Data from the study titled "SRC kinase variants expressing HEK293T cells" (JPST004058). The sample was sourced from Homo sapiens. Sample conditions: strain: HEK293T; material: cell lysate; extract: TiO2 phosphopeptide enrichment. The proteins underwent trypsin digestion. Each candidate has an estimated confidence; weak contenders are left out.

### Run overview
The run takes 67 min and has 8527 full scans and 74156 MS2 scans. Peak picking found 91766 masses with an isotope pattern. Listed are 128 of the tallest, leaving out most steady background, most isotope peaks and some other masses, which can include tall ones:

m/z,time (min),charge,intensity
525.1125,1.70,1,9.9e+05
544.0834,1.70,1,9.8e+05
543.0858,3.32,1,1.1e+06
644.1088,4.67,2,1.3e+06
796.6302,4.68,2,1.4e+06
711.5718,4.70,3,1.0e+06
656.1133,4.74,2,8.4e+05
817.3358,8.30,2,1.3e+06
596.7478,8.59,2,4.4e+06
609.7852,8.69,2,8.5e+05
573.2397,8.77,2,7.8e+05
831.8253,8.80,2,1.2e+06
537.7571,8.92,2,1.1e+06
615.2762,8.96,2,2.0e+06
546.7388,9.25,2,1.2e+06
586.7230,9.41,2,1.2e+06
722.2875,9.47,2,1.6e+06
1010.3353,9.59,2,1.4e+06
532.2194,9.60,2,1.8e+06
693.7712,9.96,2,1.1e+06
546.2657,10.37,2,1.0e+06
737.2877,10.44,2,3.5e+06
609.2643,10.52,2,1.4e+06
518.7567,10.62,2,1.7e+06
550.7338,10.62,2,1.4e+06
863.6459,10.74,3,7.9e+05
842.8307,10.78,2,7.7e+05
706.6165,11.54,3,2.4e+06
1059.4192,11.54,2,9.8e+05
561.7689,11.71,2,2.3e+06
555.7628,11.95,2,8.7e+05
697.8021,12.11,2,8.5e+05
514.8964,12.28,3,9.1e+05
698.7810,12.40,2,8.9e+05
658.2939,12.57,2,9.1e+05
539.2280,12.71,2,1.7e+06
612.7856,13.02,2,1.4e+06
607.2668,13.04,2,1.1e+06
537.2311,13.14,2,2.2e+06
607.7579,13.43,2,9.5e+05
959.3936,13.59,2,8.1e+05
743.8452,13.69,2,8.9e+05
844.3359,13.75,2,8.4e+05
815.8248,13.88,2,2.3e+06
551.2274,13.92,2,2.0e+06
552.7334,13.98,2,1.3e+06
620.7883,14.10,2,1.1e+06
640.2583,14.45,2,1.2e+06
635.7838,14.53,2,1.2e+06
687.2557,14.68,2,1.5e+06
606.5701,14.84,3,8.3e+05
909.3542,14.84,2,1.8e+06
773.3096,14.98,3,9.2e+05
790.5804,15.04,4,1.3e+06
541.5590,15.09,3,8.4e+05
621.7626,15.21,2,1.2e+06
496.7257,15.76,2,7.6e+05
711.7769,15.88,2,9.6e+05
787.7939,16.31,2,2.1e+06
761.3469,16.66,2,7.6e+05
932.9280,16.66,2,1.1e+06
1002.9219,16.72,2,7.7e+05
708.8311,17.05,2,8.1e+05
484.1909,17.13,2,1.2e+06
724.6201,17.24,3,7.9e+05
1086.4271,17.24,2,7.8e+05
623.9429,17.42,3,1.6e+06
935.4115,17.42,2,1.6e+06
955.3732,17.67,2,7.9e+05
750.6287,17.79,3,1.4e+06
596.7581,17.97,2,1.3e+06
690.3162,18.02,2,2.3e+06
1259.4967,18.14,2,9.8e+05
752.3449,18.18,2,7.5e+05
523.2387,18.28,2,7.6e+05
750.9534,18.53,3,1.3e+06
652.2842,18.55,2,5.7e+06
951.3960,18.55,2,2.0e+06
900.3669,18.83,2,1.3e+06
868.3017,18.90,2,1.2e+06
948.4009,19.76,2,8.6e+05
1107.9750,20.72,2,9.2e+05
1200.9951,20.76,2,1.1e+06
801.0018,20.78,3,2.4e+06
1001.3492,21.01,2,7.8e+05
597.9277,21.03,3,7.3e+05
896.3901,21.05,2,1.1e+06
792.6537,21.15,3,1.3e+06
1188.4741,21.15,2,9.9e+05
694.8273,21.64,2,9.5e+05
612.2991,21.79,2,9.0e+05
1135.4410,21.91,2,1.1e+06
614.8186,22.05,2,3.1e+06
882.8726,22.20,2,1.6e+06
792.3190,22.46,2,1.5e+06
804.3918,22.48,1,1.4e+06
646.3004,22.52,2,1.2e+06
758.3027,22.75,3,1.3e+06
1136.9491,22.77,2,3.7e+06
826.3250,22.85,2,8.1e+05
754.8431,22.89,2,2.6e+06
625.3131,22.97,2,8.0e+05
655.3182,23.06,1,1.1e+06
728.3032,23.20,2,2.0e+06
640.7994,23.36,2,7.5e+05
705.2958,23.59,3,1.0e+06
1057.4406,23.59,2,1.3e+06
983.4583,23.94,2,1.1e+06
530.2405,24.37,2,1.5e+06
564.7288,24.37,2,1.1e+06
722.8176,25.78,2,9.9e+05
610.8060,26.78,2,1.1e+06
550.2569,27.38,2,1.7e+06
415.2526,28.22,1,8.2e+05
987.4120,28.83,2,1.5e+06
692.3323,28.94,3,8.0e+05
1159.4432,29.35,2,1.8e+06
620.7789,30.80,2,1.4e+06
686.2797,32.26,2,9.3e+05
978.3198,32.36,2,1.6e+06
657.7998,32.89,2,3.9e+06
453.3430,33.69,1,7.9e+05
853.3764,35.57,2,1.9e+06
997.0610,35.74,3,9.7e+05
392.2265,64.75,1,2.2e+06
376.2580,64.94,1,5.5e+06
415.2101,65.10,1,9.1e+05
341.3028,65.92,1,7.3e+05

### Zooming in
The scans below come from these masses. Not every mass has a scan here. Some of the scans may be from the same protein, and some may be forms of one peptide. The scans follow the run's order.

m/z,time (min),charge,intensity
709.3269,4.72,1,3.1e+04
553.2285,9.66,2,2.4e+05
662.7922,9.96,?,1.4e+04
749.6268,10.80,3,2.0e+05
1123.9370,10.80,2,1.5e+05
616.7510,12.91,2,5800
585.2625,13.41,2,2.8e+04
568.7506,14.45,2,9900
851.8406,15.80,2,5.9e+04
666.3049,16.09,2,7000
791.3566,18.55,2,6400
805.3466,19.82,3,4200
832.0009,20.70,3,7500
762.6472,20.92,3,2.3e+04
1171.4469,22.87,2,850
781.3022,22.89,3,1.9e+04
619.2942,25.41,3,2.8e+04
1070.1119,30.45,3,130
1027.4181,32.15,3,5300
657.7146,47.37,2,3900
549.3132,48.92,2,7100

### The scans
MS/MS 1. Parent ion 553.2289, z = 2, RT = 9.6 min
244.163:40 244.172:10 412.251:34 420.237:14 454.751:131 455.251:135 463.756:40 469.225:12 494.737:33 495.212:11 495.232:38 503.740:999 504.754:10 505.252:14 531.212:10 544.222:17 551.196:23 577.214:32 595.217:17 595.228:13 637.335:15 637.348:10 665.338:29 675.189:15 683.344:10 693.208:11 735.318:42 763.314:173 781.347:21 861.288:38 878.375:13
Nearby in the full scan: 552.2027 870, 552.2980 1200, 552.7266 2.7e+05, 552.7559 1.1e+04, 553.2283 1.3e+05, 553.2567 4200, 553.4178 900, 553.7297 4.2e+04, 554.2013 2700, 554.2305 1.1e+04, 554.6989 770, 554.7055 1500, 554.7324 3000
Interpreted peaks:
y2+ 244.163
parent-H2O++ 544.222
Match: S(ph)RGRSAS(ph)PK
Match probability: 0.35
Runners-up: S(ph)RGRS(ph)ASPK (prob. 0.15); SRGRS(ph)AS(ph)PK (prob. 0.10); another sequence or form (prob. 0.40)
Same sequence; the site is what is uncertain.
From: Membrane-associated guanylate kinase, WW and PDZ domain-containing protein 3 (MAGI3, Q5TCQ9), if the peptide is right

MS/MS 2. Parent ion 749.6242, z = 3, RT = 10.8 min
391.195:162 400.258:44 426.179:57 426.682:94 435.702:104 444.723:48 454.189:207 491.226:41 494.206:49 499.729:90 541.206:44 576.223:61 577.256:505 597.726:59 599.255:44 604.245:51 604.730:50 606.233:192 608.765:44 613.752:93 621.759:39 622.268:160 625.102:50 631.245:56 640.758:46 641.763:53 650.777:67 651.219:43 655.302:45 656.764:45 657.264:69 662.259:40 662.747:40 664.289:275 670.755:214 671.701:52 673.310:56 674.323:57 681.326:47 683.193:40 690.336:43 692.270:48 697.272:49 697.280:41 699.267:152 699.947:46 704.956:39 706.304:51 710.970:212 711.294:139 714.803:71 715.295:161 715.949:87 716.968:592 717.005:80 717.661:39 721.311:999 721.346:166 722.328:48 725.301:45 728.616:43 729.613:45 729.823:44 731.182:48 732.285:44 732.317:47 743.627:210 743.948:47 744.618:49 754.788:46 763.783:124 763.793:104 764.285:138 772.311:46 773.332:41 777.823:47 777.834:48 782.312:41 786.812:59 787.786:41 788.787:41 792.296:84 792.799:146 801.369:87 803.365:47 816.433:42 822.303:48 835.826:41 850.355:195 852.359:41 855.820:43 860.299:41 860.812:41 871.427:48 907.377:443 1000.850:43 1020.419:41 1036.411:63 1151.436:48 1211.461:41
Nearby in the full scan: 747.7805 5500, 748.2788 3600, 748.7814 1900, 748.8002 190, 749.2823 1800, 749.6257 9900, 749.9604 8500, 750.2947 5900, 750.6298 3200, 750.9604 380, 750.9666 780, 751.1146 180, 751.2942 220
Interpreted peaks:
y3+ 391.195
y5+ 577.256
y6+ 664.289
y7+ 721.311
y8+ 850.355
y9+ 907.377
y9++ 454.189
y10+ 1036.411
y11+ 1151.436
y11++ 576.223
y14++ 787.786
b7+ 673.310
b8+ 801.369
b11+ 1211.461
b11++ 606.233
b12++ 670.755
b13++ 699.267
b14++ 763.783
b15++ 792.296
b16++ 835.826
y12-H2O++ 631.245
y15-H3PO4++ 782.312
y15-H2O++ 822.303
b7-H2O+ 655.302
b9-H3PO4++ 435.702
b10-H3PO4++ 499.729
b11-NH3++ 597.726
b12-H3PO4++ 621.759
b14-H3PO4++ 714.803
b14-H2O++ 754.788
b16-H3PO4++ 786.812
b17-NH3++ 855.820
parent-H3PO4+++ 716.968
parent-H2O+++ 743.627
parent-NH3+++ 743.948
b14++ isotope 764.285
b15++ isotope 792.799
Match: KGDVEGSQS(ph)QDEGEGSGESER
Match probability: 0.98
Runners-up: nothing close
From: Structural maintenance of chromosomes protein 3 (SMC3, Q9UQE7)

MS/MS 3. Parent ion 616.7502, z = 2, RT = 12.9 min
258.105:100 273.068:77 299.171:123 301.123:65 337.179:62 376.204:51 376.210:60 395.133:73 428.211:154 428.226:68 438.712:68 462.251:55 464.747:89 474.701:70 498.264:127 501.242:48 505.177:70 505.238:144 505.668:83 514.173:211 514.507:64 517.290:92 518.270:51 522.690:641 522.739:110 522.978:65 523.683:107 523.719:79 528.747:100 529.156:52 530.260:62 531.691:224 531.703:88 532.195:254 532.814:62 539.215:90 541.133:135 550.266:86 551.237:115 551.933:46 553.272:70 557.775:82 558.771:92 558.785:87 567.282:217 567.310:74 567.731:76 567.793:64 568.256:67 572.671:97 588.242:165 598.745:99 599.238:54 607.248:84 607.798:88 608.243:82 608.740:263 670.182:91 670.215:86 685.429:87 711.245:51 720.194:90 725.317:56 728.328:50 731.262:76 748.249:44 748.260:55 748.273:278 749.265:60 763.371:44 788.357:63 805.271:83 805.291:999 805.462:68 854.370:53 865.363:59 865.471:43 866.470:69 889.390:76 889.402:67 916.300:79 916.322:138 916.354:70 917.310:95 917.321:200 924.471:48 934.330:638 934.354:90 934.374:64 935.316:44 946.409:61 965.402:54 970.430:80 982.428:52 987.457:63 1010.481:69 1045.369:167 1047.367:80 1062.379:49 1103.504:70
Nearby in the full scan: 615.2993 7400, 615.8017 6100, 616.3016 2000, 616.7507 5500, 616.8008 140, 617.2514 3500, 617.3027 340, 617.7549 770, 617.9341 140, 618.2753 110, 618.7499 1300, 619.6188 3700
Interpreted peaks:
y4+ 505.238
y5+ 748.260
y6+ 805.291
y7+ 934.330
y8+ 1062.379
y8++ 531.703
y9++ 588.242
b3+ 299.171
b4+ 428.211
y7-H2O+ 916.322
y7-NH3+ 917.310
y8-NH3+ 1045.369
y8-H2O++ 522.690
b6-NH3+ 711.245
parent-NH3++ 608.243
Match: GLQEGY(ph)ENSR
Match probability: 0.99
Runners-up: nothing close
From: (E3-independent) E2 ubiquitin-conjugating enzyme (UBE2O, Q9C0C9)

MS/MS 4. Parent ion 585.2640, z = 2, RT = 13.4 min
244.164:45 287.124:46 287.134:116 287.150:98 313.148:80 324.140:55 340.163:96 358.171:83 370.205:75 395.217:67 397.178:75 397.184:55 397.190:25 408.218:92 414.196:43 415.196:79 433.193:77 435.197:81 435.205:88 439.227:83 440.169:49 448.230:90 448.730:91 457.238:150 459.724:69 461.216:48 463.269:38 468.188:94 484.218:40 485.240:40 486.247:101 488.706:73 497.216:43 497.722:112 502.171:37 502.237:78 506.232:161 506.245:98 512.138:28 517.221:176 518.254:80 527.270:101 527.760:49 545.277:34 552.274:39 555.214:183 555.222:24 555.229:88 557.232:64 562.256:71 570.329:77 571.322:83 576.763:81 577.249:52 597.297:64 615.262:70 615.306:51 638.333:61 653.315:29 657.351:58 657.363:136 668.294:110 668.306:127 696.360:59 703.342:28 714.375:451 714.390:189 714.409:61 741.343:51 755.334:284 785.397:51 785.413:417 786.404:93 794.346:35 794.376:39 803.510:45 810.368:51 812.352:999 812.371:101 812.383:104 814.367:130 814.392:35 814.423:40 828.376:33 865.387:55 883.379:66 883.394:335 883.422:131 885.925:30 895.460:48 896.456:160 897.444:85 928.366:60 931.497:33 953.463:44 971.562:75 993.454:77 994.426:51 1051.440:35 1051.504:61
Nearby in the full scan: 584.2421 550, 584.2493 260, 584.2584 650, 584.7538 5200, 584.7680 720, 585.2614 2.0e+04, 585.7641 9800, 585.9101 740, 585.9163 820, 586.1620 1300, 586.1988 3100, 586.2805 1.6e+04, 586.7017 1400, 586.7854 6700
Interpreted peaks:
y2+ 244.164
y4+ 468.188
y5+ 555.214
y6+ 668.306
y7+ 755.334
y8+ 812.352
y9+ 883.394
y10++ 506.232
b3+ 287.134
b4+ 358.171
b5+ 415.196
b7+ 615.306
y4-H3PO4+ 370.205
y5-H3PO4+ 457.238
y6-H3PO4+ 570.329
y7-H3PO4+ 657.351
y8-H3PO4+ 714.375
y8-H2O+ 794.346
y9-H3PO4+ 785.413
y9-H2O+ 865.387
y9-H2O++ 433.193
y10-H2O+ 993.454
y10-NH3+ 994.426
y10-H2O++ 497.216
y10-NH3++ 497.722
y11-NH3+ 1051.440
b4-H2O+ 340.163
b5-H2O+ 397.184
b6-H2O+ 484.218
b7-H2O+ 597.297
b9-H2O+ 741.343
b10-H3PO4+ 828.376
Match: TGQAGSLSGS(ph)PK
Match probability: 0.98
Runners-up: nothing close
From: MYND-type zinc finger-containing chromatin reader ZMYND8 (ZMYND8, Q9ULU4)

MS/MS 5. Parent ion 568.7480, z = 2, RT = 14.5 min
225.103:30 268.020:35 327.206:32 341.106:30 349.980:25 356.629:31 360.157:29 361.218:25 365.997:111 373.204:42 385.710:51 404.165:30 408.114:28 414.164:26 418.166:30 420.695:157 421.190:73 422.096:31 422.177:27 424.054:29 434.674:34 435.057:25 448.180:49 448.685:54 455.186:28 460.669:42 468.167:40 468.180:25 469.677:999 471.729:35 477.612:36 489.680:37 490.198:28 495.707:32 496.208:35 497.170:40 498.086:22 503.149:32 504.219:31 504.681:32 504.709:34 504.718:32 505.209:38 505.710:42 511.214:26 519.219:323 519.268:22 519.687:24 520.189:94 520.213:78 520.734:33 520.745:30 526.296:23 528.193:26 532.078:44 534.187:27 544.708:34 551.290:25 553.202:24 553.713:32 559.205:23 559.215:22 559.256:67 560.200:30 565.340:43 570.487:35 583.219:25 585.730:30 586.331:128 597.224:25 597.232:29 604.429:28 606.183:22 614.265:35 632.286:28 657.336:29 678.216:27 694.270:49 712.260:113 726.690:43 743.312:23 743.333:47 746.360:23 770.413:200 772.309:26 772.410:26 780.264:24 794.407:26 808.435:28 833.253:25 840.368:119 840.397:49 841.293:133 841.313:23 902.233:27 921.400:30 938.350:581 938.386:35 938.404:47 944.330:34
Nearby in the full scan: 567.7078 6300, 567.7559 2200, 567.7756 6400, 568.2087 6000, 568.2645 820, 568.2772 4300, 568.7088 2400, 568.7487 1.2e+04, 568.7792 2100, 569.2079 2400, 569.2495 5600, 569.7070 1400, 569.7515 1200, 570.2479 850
Interpreted peaks:
y3+ 373.204
y5+ 597.232
y6+ 712.260
y6++ 356.629
y7+ 841.293
y8+ 938.350
y8++ 469.677
y9++ 519.219
y7-H3PO4+ 743.312
y8-H3PO4+ 840.368
y8-H3PO4++ 420.695
y8-H2O++ 460.669
Match: VVPEDGS(ph)PEK
Match probability: 0.99
Runners-up: nothing close
From: A-kinase anchor protein 17A (AKAP17A, Q02040)

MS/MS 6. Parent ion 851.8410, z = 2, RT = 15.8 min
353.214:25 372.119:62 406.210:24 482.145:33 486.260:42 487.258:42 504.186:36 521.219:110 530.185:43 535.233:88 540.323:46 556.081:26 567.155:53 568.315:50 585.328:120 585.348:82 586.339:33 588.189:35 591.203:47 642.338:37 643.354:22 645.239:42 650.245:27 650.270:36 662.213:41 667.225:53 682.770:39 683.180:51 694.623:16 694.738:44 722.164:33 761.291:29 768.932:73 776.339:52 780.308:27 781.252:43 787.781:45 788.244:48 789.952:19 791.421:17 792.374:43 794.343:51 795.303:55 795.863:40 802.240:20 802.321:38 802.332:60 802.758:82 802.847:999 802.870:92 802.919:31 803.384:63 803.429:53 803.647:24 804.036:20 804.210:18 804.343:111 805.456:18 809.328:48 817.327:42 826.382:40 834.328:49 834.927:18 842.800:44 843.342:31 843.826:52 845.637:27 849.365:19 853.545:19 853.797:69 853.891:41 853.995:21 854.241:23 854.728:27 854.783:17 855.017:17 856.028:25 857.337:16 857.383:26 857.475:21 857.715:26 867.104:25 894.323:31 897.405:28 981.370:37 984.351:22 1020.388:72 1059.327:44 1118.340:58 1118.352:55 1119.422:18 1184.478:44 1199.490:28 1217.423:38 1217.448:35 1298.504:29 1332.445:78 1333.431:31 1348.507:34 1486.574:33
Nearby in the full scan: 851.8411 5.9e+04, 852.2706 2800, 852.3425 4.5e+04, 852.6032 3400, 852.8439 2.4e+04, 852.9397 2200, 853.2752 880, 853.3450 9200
Interpreted peaks:
y5+ 521.219
y6+ 650.270
y8+ 894.323
y10+ 1118.352
y11+ 1217.423
y12+ 1332.445
y14++ 787.781
b4+ 486.260
b5+ 585.328
b6+ 642.338
b7+ 809.328
y5-NH3+ 504.186
y7-H2O+ 761.291
y10-H3PO4+ 1020.388
y11-H3PO4+ 1119.422
b3-H2O+ 353.214
b8-H3PO4+ 826.382
b11-H3PO4+ 1199.490
parent-H3PO4++ 802.847
parent-NH3++ 843.342
Match: KIEDVGS(ph)DEEDDSGK
Match probability: 0.99
Runners-up: nothing close
From: Heat shock protein HSP 90-beta (HSP90AB1, P08238) (or a close relative)

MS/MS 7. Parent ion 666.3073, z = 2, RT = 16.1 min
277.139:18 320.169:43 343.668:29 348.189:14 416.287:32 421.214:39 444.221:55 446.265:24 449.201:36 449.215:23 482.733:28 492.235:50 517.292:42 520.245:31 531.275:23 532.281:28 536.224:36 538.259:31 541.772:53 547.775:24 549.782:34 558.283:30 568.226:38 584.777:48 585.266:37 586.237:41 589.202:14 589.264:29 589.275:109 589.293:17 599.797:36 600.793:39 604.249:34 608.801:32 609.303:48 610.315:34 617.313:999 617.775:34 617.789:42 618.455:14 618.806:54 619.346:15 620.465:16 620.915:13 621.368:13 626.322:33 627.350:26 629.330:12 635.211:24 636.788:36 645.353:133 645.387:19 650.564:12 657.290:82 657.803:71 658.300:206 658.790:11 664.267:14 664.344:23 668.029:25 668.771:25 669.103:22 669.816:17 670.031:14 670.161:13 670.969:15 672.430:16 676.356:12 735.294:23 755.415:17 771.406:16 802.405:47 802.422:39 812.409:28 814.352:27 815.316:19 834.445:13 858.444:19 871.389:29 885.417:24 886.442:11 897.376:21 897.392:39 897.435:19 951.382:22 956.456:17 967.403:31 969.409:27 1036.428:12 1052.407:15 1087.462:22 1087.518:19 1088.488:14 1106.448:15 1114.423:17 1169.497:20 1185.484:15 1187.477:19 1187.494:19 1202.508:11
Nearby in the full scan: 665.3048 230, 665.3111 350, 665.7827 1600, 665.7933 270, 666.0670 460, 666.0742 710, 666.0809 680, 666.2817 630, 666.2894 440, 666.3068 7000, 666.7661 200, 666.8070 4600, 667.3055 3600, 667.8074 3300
Interpreted peaks:
y3+ 348.189
y6+ 645.353
y10++ 584.777
b2+ 320.169
b3+ 449.215
b4+ 520.245
b7+ 897.392
b7++ 449.201
b9++ 536.224
b10+ 1185.484
y5-NH3+ 531.275
y6-H2O+ 627.350
b5-H3PO4+ 589.275
b6-H3PO4++ 343.668
b8-H3PO4+ 886.442
b8-NH3+ 967.403
b10-H3PO4+ 1087.518
a3+ 421.214
parent-H3PO4++ 617.313
parent-H2O++ 657.290
Match: YREAS(ph)PLSSNK
Match probability: 0.99
Runners-up: nothing close
From: Zinc finger protein 711 (ZNF711, Q9Y462)

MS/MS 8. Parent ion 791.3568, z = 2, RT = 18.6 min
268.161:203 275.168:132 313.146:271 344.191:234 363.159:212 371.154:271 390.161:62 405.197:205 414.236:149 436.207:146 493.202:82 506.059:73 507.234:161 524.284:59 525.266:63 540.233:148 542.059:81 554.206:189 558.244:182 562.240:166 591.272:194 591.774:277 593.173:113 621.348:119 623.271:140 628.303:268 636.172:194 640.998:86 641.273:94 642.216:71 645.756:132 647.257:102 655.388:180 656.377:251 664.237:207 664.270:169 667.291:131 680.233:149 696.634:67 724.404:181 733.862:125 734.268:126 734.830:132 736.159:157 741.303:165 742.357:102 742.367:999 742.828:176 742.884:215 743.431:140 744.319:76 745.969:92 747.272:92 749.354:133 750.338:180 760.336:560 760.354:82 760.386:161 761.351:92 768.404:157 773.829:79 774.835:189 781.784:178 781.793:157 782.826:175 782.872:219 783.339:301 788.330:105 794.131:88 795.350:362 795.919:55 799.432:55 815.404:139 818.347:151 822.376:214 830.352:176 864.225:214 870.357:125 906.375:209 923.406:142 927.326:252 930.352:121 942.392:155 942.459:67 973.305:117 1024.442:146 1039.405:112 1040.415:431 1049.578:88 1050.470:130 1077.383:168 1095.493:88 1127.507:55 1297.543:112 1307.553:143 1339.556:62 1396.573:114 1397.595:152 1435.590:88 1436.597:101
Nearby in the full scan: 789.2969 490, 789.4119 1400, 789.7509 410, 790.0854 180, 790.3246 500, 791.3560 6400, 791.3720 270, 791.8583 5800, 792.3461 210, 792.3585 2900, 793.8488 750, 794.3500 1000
Interpreted peaks:
y3+ 405.197
y6+ 760.336
y7+ 927.326
y8+ 1040.415
y10+ 1297.543
y11+ 1396.573
b4+ 414.236
b6+ 655.388
b7+ 822.376
b12+ 1435.590
y8-H3PO4+ 942.459
b3-NH3+ 268.161
b5-H2O+ 524.284
b5-NH3+ 525.266
b7-H3PO4+ 724.404
parent-H3PO4++ 742.367
b12+ isotope 1436.597
Match: GKVEQLS(ph)PEEEEK
Match probability: 0.99
Runners-up: nothing close
From: Protein c-Fos (FOS, P01100)

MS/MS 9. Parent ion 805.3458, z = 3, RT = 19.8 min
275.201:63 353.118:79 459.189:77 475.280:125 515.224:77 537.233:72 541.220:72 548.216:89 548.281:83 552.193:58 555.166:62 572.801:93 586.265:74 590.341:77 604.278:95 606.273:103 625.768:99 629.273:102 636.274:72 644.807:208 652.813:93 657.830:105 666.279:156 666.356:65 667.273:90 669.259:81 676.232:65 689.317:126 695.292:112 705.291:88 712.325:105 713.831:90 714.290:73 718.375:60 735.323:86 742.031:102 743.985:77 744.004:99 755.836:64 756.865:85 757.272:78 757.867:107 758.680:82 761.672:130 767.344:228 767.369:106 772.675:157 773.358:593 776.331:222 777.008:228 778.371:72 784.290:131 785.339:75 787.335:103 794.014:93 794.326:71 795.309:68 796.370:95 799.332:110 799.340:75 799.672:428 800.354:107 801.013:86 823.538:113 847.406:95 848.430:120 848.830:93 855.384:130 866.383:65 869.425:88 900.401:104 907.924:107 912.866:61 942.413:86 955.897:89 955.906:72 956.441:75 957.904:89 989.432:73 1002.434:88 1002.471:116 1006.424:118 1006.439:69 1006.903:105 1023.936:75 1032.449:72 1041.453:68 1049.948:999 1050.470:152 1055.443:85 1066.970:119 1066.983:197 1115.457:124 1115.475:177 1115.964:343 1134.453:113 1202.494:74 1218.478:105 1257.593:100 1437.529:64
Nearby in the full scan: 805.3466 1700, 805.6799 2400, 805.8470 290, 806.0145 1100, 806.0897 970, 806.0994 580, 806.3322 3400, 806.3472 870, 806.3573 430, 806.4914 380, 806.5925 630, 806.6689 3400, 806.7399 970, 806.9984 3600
Interpreted peaks:
y4+ 475.280
y6+ 718.375
y7+ 847.406
y15++ 855.384
y17++ 955.906
y18++ 1006.439
y19++ 1049.948
y20++ 1115.475
y20+++ 743.985
y21+++ 776.331
b7+ 705.291
b16++ 848.830
b17++ 912.866
b21++ 1134.453
y12-H3PO4++ 644.807
y19-NH3++ 1041.453
b15-H3PO4++ 735.323
parent-H3PO4+++ 772.675
parent-H2O+++ 799.340
parent-NH3+++ 799.672
Match: SPMSTNSSVHTGS(ph)DVEQDAEKK
Match probability: 0.60
Runners-up: SPMSTNSSVHT(ph)GSDVEQDAEKK (prob. 0.35)
Same sequence; the site is what is uncertain.
From: MYND-type zinc finger-containing chromatin reader ZMYND8 (ZMYND8, Q9ULU4)

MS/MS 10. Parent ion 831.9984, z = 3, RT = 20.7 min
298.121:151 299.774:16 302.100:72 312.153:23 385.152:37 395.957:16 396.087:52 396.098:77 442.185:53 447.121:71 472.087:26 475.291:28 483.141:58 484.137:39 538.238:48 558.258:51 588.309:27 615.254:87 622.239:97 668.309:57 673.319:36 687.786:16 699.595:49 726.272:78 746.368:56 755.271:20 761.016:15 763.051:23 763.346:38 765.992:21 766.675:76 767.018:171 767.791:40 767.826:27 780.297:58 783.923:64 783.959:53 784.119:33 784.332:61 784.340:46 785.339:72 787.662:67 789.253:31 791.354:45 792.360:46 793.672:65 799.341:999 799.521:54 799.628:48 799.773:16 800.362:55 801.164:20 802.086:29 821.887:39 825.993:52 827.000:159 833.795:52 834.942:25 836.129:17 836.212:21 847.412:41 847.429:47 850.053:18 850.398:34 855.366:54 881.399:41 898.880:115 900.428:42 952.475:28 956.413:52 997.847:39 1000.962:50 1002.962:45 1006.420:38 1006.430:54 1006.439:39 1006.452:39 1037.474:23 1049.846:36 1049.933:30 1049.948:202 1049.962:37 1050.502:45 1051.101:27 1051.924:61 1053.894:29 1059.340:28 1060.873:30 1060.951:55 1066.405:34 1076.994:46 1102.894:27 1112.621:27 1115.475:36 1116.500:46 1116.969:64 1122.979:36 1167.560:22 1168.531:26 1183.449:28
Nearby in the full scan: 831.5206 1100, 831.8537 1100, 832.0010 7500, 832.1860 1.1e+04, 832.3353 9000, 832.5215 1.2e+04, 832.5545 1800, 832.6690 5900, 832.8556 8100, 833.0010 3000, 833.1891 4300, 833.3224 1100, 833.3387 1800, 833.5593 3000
Interpreted peaks:
y4+ 475.291
y7+ 847.412
y15++ 855.366
y16++ 898.880
y18++ 1006.430
y19++ 1049.948
y20++ 1115.475
b3+ 396.098
y19-H3PO4++ 1000.962
b3-H3PO4+ 298.121
b4-H3PO4+ 385.152
parent-H3PO4+++ 799.341
parent-H2O+++ 825.993
Match: S(ph)PMSTNSSVHTGS(ph)DVEQDAEKK
Match probability: 0.50
Runners-up: S(ph)PMSTNSSVHT(ph)GSDVEQDAEKK (prob. 0.20); S(ph)PMSTNSS(ph)VHTGSDVEQDAEKK (prob. 0.15); another sequence or form (prob. 0.15)
Same sequence; the site is what is uncertain.
From: MYND-type zinc finger-containing chromatin reader ZMYND8 (ZMYND8, Q9ULU4)

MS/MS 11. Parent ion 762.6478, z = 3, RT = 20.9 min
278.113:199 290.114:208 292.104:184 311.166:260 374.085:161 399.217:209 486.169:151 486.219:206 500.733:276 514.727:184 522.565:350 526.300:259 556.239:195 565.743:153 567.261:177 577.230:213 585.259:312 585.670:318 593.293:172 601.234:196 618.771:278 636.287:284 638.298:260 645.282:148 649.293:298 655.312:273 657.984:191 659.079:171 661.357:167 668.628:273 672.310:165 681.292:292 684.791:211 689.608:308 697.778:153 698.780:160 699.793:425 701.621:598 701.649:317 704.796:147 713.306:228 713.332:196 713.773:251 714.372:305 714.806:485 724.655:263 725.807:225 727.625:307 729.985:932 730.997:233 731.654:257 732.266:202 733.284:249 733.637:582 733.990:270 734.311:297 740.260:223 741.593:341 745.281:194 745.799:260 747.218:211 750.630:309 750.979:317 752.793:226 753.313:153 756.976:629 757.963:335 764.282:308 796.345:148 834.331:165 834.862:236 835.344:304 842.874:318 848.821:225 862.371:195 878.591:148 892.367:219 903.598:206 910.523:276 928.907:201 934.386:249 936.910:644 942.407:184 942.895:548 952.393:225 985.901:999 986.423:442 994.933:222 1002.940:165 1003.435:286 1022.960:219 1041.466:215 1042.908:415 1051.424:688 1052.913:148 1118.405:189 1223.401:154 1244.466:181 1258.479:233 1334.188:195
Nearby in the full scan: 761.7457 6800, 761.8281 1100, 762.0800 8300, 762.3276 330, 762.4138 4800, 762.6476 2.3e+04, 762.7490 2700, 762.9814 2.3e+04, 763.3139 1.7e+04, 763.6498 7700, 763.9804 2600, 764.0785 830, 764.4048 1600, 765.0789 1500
Interpreted peaks:
y11+ 1258.479
y18++ 985.901
y19++ 1051.424
y20+++ 733.637
b10++ 514.727
b16++ 848.821
y16-H3PO4++ 842.874
y18-H3PO4++ 936.910
y19-NH3++ 1042.908
b6-NH3+ 601.234
b11-H2O++ 556.239
parent-H3PO4+++ 729.985
parent-NH3+++ 756.976
Match: SPMSTNSSVHTGS(ph)DVEQDAEK
Match probability: 0.75
Runners-up: SPMSTNSSVHT(ph)GSDVEQDAEK (prob. 0.15)
Same sequence; the site is what is uncertain.
From: MYND-type zinc finger-containing chromatin reader ZMYND8 (ZMYND8, Q9ULU4)

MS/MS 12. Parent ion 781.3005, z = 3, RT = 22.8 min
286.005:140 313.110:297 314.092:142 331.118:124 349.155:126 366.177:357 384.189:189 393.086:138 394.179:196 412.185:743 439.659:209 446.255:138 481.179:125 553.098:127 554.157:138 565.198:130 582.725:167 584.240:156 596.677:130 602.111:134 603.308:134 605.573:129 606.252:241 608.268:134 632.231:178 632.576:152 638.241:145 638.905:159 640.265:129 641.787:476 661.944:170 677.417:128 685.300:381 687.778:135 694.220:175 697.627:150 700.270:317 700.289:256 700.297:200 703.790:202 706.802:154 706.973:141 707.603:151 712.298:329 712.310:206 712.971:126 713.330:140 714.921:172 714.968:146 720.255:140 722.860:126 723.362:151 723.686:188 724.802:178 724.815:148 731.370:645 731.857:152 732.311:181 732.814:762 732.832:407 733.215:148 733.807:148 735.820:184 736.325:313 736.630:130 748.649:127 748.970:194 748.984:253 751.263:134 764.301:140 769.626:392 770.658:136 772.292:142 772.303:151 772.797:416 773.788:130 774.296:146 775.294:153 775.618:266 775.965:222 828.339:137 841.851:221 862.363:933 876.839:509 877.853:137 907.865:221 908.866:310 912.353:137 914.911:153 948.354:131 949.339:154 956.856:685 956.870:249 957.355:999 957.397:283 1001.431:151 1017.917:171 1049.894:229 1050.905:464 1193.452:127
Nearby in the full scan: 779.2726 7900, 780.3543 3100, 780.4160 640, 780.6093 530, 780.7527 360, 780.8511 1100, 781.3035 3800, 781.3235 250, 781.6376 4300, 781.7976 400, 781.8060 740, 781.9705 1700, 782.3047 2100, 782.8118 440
Interpreted peaks:
y3+ 446.255
y11++ 641.787
y12++ 685.300
y13++ 735.820
y15++ 876.839
y16++ 956.856
y18++ 1049.894
y18+++ 700.270
b3+ 331.118
y16-H3PO4++ 907.865
y16-NH3++ 948.354
y17-H3PO4++ 957.397
b3-H2O+ 313.110
b3-NH3+ 314.092
b4-H2O+ 412.185
parent-H3PO4+++ 748.649
parent-H2O+++ 775.294
parent-NH3+++ 775.618
y13++ isotope 736.325
parent-H3PO4+++ isotope 748.984
y16++ isotope 957.355
Match: ENSVC(cam)S(ph)DTSESSAAEFDDRR
Match probability: 0.85
Runners-up: another sequence or form (prob. 0.15)
From: Unconventional prefoldin RPB5 interactor 1 (URI1, O94763)

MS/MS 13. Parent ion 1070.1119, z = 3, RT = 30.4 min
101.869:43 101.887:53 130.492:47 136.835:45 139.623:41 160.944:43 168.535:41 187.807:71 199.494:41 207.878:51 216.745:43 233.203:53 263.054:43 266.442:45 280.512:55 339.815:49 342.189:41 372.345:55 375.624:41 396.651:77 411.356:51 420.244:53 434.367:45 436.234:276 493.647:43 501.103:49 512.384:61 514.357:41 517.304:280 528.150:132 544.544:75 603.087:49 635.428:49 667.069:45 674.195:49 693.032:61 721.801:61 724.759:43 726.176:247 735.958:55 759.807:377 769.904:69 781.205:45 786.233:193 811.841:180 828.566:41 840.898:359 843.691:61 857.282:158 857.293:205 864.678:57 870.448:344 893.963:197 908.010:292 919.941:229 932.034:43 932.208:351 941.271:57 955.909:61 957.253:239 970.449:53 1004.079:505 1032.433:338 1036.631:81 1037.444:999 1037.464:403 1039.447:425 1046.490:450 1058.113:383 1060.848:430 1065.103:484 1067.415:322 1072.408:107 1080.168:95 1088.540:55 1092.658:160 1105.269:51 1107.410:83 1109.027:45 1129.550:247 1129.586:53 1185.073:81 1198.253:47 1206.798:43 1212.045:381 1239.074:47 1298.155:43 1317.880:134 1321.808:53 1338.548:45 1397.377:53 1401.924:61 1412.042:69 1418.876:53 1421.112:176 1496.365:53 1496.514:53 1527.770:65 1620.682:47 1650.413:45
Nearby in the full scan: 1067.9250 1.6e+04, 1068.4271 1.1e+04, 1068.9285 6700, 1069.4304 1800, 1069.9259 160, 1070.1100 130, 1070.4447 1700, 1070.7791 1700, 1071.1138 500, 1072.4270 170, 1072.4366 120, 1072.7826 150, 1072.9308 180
Interpreted peaks:
y4+ 517.304
y7++ 436.234
y9+ 1129.550
y21++ 1212.045
y24++ 1421.112
b4+ 528.150
b6+ 786.233
b7+ 857.282
y18-NH3++ 1037.464
b10-H3PO4+ 1107.410
parent-H3PO4+++ 1037.444
Match: S(ph)ISC(cam)EEATC(cam)SDTSESILEEEPQENQKK
Match probability: 0.85
Runners-up: another sequence or form (prob. 0.15)
From: Unconventional prefoldin RPB5 interactor 1 (URI1, O94763)

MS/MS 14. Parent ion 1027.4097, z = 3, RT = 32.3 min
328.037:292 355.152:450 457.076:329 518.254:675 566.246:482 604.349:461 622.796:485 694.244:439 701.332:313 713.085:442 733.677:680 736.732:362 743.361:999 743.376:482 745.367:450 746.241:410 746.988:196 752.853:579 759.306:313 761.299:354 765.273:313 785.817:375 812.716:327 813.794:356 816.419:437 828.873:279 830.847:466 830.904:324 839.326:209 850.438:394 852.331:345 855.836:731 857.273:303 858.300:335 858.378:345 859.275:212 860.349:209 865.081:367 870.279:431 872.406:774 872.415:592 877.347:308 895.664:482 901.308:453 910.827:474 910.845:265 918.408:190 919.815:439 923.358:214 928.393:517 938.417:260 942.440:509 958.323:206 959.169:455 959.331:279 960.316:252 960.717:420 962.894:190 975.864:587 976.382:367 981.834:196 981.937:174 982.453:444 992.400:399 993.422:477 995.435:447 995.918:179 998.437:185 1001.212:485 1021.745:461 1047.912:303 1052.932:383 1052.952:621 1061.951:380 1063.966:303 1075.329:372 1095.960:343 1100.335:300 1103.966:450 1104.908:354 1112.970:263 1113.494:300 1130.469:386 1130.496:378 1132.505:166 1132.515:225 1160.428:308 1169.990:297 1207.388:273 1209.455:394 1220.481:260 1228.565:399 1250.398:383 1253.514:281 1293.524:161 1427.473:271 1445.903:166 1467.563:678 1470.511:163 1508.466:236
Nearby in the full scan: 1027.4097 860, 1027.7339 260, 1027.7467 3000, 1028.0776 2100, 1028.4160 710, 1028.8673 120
Interpreted peaks:
y4+ 518.254
y6+ 743.361
y7+ 872.415
y9+ 1130.496
y16++ 938.417
y17++ 981.937
y18++ 1061.951
b7+ 857.273
b8+ 958.323
b13+ 1508.466
y15-NH3++ 872.406
y18-H2O++ 1052.952
y19-NH3++ 1103.966
b7-H3PO4+ 759.306
b8-H3PO4+ 860.349
b9-H2O+ 1100.335
parent-NH3+++ 1021.745
Match: S(ph)ISC(cam)EEATC(cam)SDTSESILEEEPQENQK
Match probability: 0.65
Runners-up: SIS(ph)C(cam)EEATC(cam)SDTSESILEEEPQENQK (prob. 0.20)
Same sequence; the site is what is uncertain.
From: Unconventional prefoldin RPB5 interactor 1 (URI1, O94763)

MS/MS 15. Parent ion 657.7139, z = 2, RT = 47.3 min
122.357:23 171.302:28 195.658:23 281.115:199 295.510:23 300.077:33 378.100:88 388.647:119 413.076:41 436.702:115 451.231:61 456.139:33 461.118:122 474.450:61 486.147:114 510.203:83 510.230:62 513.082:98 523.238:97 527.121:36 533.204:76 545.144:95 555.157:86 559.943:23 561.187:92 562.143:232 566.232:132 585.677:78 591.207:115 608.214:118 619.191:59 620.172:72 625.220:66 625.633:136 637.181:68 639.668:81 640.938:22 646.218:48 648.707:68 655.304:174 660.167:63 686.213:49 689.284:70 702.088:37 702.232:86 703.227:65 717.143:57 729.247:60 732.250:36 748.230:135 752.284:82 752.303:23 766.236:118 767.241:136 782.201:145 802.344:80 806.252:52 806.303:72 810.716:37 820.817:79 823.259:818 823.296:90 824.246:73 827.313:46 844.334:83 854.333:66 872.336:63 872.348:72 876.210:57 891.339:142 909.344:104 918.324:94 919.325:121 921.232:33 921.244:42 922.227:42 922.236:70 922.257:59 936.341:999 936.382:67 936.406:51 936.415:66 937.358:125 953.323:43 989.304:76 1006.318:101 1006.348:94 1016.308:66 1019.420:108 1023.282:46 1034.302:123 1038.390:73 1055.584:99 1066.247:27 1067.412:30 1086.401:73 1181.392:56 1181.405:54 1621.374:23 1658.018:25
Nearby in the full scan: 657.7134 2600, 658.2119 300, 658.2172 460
Interpreted peaks:
y2+ 281.115
y6+ 655.304
y7+ 802.344
b4+ 513.082
b6+ 717.143
b8+ 921.232
b9+ 1034.302
b10+ 1181.392
b3-H3PO4+ 300.077
b5-H3PO4+ 562.143
b7-H3PO4+ 766.236
b8-H3PO4+ 823.259
b9-H3PO4+ 936.341
b9-H2O+ 1016.308
a9+ 1006.318
parent-H2O++ 648.707
Match: S(ph)DDDM(ox)GFGLFD
Match probability: 0.99
Runners-up: nothing close
From: Large ribosomal subunit protein P2 (RPLP2, P05387) (or a close relative)

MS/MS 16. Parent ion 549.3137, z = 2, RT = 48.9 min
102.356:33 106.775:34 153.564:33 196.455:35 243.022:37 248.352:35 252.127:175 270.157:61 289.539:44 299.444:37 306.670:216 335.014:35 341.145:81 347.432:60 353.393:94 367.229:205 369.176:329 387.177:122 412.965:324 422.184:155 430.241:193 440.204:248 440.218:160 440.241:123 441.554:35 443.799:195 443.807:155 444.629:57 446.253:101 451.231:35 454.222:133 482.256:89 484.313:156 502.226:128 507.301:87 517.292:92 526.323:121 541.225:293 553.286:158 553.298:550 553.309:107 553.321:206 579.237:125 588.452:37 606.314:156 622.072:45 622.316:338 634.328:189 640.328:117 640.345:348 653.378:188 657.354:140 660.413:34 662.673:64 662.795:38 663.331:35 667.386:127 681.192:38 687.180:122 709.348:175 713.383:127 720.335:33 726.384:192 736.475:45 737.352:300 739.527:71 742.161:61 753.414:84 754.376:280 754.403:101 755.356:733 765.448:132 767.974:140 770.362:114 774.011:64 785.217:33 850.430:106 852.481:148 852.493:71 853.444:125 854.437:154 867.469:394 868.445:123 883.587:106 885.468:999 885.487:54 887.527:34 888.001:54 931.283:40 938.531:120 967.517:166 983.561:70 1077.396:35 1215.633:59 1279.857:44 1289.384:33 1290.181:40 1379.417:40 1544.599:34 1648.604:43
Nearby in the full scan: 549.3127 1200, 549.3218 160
Interpreted peaks:
y4+ 446.253
y5+ 517.292
y9+ 885.468
b4+ 367.229
b8+ 765.448
b9+ 852.481
y7-H2O+ 713.383
y9-H2O+ 867.469
y9-NH3+ 868.445
Match: VLPGVDALSNI
Match probability: 0.99
Runners-up: nothing close
From: Phosphoglycerate kinase 1 (PGK1, P00558)

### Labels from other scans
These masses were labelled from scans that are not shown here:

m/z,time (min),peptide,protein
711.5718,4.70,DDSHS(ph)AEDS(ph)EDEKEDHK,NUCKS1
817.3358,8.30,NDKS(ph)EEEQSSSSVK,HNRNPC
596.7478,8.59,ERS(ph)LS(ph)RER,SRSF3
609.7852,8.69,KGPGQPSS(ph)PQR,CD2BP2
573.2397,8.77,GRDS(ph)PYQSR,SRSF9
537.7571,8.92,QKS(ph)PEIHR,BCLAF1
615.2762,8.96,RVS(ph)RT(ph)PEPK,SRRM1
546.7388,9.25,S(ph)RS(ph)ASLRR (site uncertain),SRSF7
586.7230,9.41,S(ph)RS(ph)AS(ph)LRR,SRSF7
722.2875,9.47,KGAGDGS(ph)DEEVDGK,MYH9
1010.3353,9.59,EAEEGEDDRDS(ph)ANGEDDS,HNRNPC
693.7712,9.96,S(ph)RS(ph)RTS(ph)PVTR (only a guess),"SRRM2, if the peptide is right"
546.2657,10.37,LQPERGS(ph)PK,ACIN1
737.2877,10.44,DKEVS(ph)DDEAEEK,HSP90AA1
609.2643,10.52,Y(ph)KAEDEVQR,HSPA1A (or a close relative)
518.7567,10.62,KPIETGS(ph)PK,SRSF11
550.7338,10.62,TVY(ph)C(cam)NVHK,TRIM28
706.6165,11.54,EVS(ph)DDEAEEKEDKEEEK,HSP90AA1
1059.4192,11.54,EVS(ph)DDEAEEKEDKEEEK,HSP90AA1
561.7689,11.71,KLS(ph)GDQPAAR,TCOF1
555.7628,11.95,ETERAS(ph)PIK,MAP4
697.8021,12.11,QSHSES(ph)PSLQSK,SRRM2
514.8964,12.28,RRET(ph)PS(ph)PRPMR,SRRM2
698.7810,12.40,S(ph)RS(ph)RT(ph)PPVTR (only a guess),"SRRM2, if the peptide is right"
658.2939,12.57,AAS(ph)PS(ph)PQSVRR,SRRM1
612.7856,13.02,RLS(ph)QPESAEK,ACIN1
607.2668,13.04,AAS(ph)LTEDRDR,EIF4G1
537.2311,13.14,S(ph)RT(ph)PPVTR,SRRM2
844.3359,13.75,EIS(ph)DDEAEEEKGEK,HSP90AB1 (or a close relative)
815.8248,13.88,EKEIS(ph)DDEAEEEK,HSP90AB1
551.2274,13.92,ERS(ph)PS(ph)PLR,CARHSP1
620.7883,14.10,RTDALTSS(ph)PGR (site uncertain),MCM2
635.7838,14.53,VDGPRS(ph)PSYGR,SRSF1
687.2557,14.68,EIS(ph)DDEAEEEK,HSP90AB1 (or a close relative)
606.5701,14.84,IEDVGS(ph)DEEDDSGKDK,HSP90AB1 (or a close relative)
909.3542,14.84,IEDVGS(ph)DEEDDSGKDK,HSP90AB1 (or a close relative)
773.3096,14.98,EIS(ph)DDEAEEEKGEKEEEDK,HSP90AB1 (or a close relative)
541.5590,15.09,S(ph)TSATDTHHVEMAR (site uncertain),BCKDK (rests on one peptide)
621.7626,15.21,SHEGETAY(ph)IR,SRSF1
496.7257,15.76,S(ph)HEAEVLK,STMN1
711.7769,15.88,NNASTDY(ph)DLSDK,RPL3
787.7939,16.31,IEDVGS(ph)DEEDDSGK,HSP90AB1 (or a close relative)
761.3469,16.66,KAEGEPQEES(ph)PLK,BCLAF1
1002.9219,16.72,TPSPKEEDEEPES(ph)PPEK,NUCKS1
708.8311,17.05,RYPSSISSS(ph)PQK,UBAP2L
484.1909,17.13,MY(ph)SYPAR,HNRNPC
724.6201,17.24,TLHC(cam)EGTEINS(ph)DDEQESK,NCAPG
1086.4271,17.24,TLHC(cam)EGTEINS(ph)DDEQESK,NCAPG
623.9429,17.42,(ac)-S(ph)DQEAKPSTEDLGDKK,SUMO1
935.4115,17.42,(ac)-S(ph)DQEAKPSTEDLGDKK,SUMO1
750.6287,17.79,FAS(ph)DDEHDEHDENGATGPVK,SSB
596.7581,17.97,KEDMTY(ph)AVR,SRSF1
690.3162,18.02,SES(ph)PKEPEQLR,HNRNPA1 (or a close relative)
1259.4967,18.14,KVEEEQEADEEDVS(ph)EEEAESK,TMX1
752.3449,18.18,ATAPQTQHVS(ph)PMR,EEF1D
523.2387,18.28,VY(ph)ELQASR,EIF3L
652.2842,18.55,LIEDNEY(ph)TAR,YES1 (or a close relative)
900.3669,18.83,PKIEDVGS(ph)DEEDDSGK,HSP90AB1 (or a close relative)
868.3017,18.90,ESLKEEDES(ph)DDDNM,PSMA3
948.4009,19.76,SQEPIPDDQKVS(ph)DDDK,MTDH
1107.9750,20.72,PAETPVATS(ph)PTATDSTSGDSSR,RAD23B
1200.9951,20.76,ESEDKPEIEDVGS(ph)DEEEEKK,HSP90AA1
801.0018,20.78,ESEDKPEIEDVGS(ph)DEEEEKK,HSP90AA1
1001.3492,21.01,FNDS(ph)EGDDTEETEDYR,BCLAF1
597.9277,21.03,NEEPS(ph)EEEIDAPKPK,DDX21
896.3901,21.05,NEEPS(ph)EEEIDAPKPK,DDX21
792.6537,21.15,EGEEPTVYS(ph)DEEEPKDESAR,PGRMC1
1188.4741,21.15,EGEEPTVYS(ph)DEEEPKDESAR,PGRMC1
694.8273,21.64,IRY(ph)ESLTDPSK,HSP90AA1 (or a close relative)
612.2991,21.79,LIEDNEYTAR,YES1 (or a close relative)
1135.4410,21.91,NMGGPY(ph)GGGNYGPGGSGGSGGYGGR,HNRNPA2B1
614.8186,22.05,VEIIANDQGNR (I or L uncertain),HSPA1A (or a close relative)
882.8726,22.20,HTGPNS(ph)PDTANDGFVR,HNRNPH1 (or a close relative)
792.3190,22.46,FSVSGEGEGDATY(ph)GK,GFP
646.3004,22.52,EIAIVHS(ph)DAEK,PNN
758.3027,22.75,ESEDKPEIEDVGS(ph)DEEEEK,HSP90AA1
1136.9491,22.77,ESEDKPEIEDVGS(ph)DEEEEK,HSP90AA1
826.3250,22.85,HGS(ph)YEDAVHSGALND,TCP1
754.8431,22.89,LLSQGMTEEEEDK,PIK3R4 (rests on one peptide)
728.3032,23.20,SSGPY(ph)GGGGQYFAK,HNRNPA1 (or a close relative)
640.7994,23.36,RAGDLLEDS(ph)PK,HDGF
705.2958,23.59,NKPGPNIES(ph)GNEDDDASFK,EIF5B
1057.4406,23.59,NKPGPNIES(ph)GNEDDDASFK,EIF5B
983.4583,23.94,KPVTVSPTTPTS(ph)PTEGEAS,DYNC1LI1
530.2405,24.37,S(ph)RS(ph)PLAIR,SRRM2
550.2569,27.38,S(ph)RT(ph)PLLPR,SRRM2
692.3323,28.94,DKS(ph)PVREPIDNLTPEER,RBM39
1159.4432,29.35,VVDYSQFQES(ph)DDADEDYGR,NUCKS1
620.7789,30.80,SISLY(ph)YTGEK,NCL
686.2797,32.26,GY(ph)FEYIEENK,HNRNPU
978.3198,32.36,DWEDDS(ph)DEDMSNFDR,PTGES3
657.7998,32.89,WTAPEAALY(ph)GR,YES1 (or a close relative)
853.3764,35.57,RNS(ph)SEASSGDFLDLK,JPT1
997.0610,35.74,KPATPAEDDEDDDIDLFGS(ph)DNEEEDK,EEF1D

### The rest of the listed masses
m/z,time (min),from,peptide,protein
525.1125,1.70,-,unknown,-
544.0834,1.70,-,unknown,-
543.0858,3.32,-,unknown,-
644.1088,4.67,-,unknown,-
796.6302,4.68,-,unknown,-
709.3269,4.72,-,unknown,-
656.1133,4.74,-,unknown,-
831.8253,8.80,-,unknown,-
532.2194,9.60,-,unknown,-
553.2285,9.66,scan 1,S(ph)RGRSAS(ph)PK (only a guess),"MAGI3, if the peptide is right"
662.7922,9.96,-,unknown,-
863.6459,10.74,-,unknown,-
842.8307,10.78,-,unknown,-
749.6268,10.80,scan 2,KGDVEGSQS(ph)QDEGEGSGESER,SMC3
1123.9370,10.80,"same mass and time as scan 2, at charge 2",KGDVEGSQS(ph)QDEGEGSGESER,SMC3
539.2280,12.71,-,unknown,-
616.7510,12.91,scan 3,GLQEGY(ph)ENSR,UBE2O
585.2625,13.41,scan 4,TGQAGSLSGS(ph)PK,ZMYND8
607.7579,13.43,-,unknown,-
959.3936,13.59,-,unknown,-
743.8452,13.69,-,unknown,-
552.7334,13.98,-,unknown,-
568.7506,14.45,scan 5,VVPEDGS(ph)PEK,AKAP17A
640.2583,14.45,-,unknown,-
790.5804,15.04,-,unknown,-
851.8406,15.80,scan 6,KIEDVGS(ph)DEEDDSGK,HSP90AB1 (or a close relative)
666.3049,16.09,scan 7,YREAS(ph)PLSSNK,ZNF711
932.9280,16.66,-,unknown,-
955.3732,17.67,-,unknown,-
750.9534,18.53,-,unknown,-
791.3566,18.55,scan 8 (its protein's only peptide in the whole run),GKVEQLS(ph)PEEEEK,FOS (rests on one peptide)
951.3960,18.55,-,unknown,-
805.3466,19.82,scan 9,SPMSTNSSVHTGS(ph)DVEQDAEKK (site uncertain),ZMYND8
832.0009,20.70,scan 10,S(ph)PMSTNSSVHTGS(ph)DVEQDAEKK (site uncertain),ZMYND8
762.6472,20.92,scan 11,SPMSTNSSVHTGS(ph)DVEQDAEK (site uncertain),ZMYND8
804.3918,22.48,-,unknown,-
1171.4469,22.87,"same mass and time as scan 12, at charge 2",ENSVC(cam)S(ph)DTSESSAAEFDDRR,URI1
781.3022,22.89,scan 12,ENSVC(cam)S(ph)DTSESSAAEFDDRR,URI1
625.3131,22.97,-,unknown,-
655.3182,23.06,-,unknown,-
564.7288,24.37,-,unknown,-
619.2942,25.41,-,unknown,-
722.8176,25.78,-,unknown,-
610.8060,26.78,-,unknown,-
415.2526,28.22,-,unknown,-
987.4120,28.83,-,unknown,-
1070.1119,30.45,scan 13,S(ph)ISC(cam)EEATC(cam)SDTSESILEEEPQENQKK,URI1
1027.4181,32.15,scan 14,S(ph)ISC(cam)EEATC(cam)SDTSESILEEEPQENQK (site uncertain),URI1
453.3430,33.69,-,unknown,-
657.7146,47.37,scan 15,S(ph)DDDM(ox)GFGLFD,RPLP2 (or a close relative)
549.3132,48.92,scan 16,VLPGVDALSNI,PGK1
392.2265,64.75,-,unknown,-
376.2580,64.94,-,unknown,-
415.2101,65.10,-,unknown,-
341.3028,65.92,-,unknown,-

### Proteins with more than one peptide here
- Scans 4, 9, 10 and 11: 3 peptides of MYND-type zinc finger-containing chromatin reader ZMYND8 (ZMYND8, Q9ULU4). These scans cover residues 432-453 and 481-492 of its 1186 residues.
- Scans 12, 13 and 14: 3 peptides of Unconventional prefoldin RPB5 interactor 1 (URI1, O94763). These scans cover residues 416-435 and 440-466 of its 535 residues.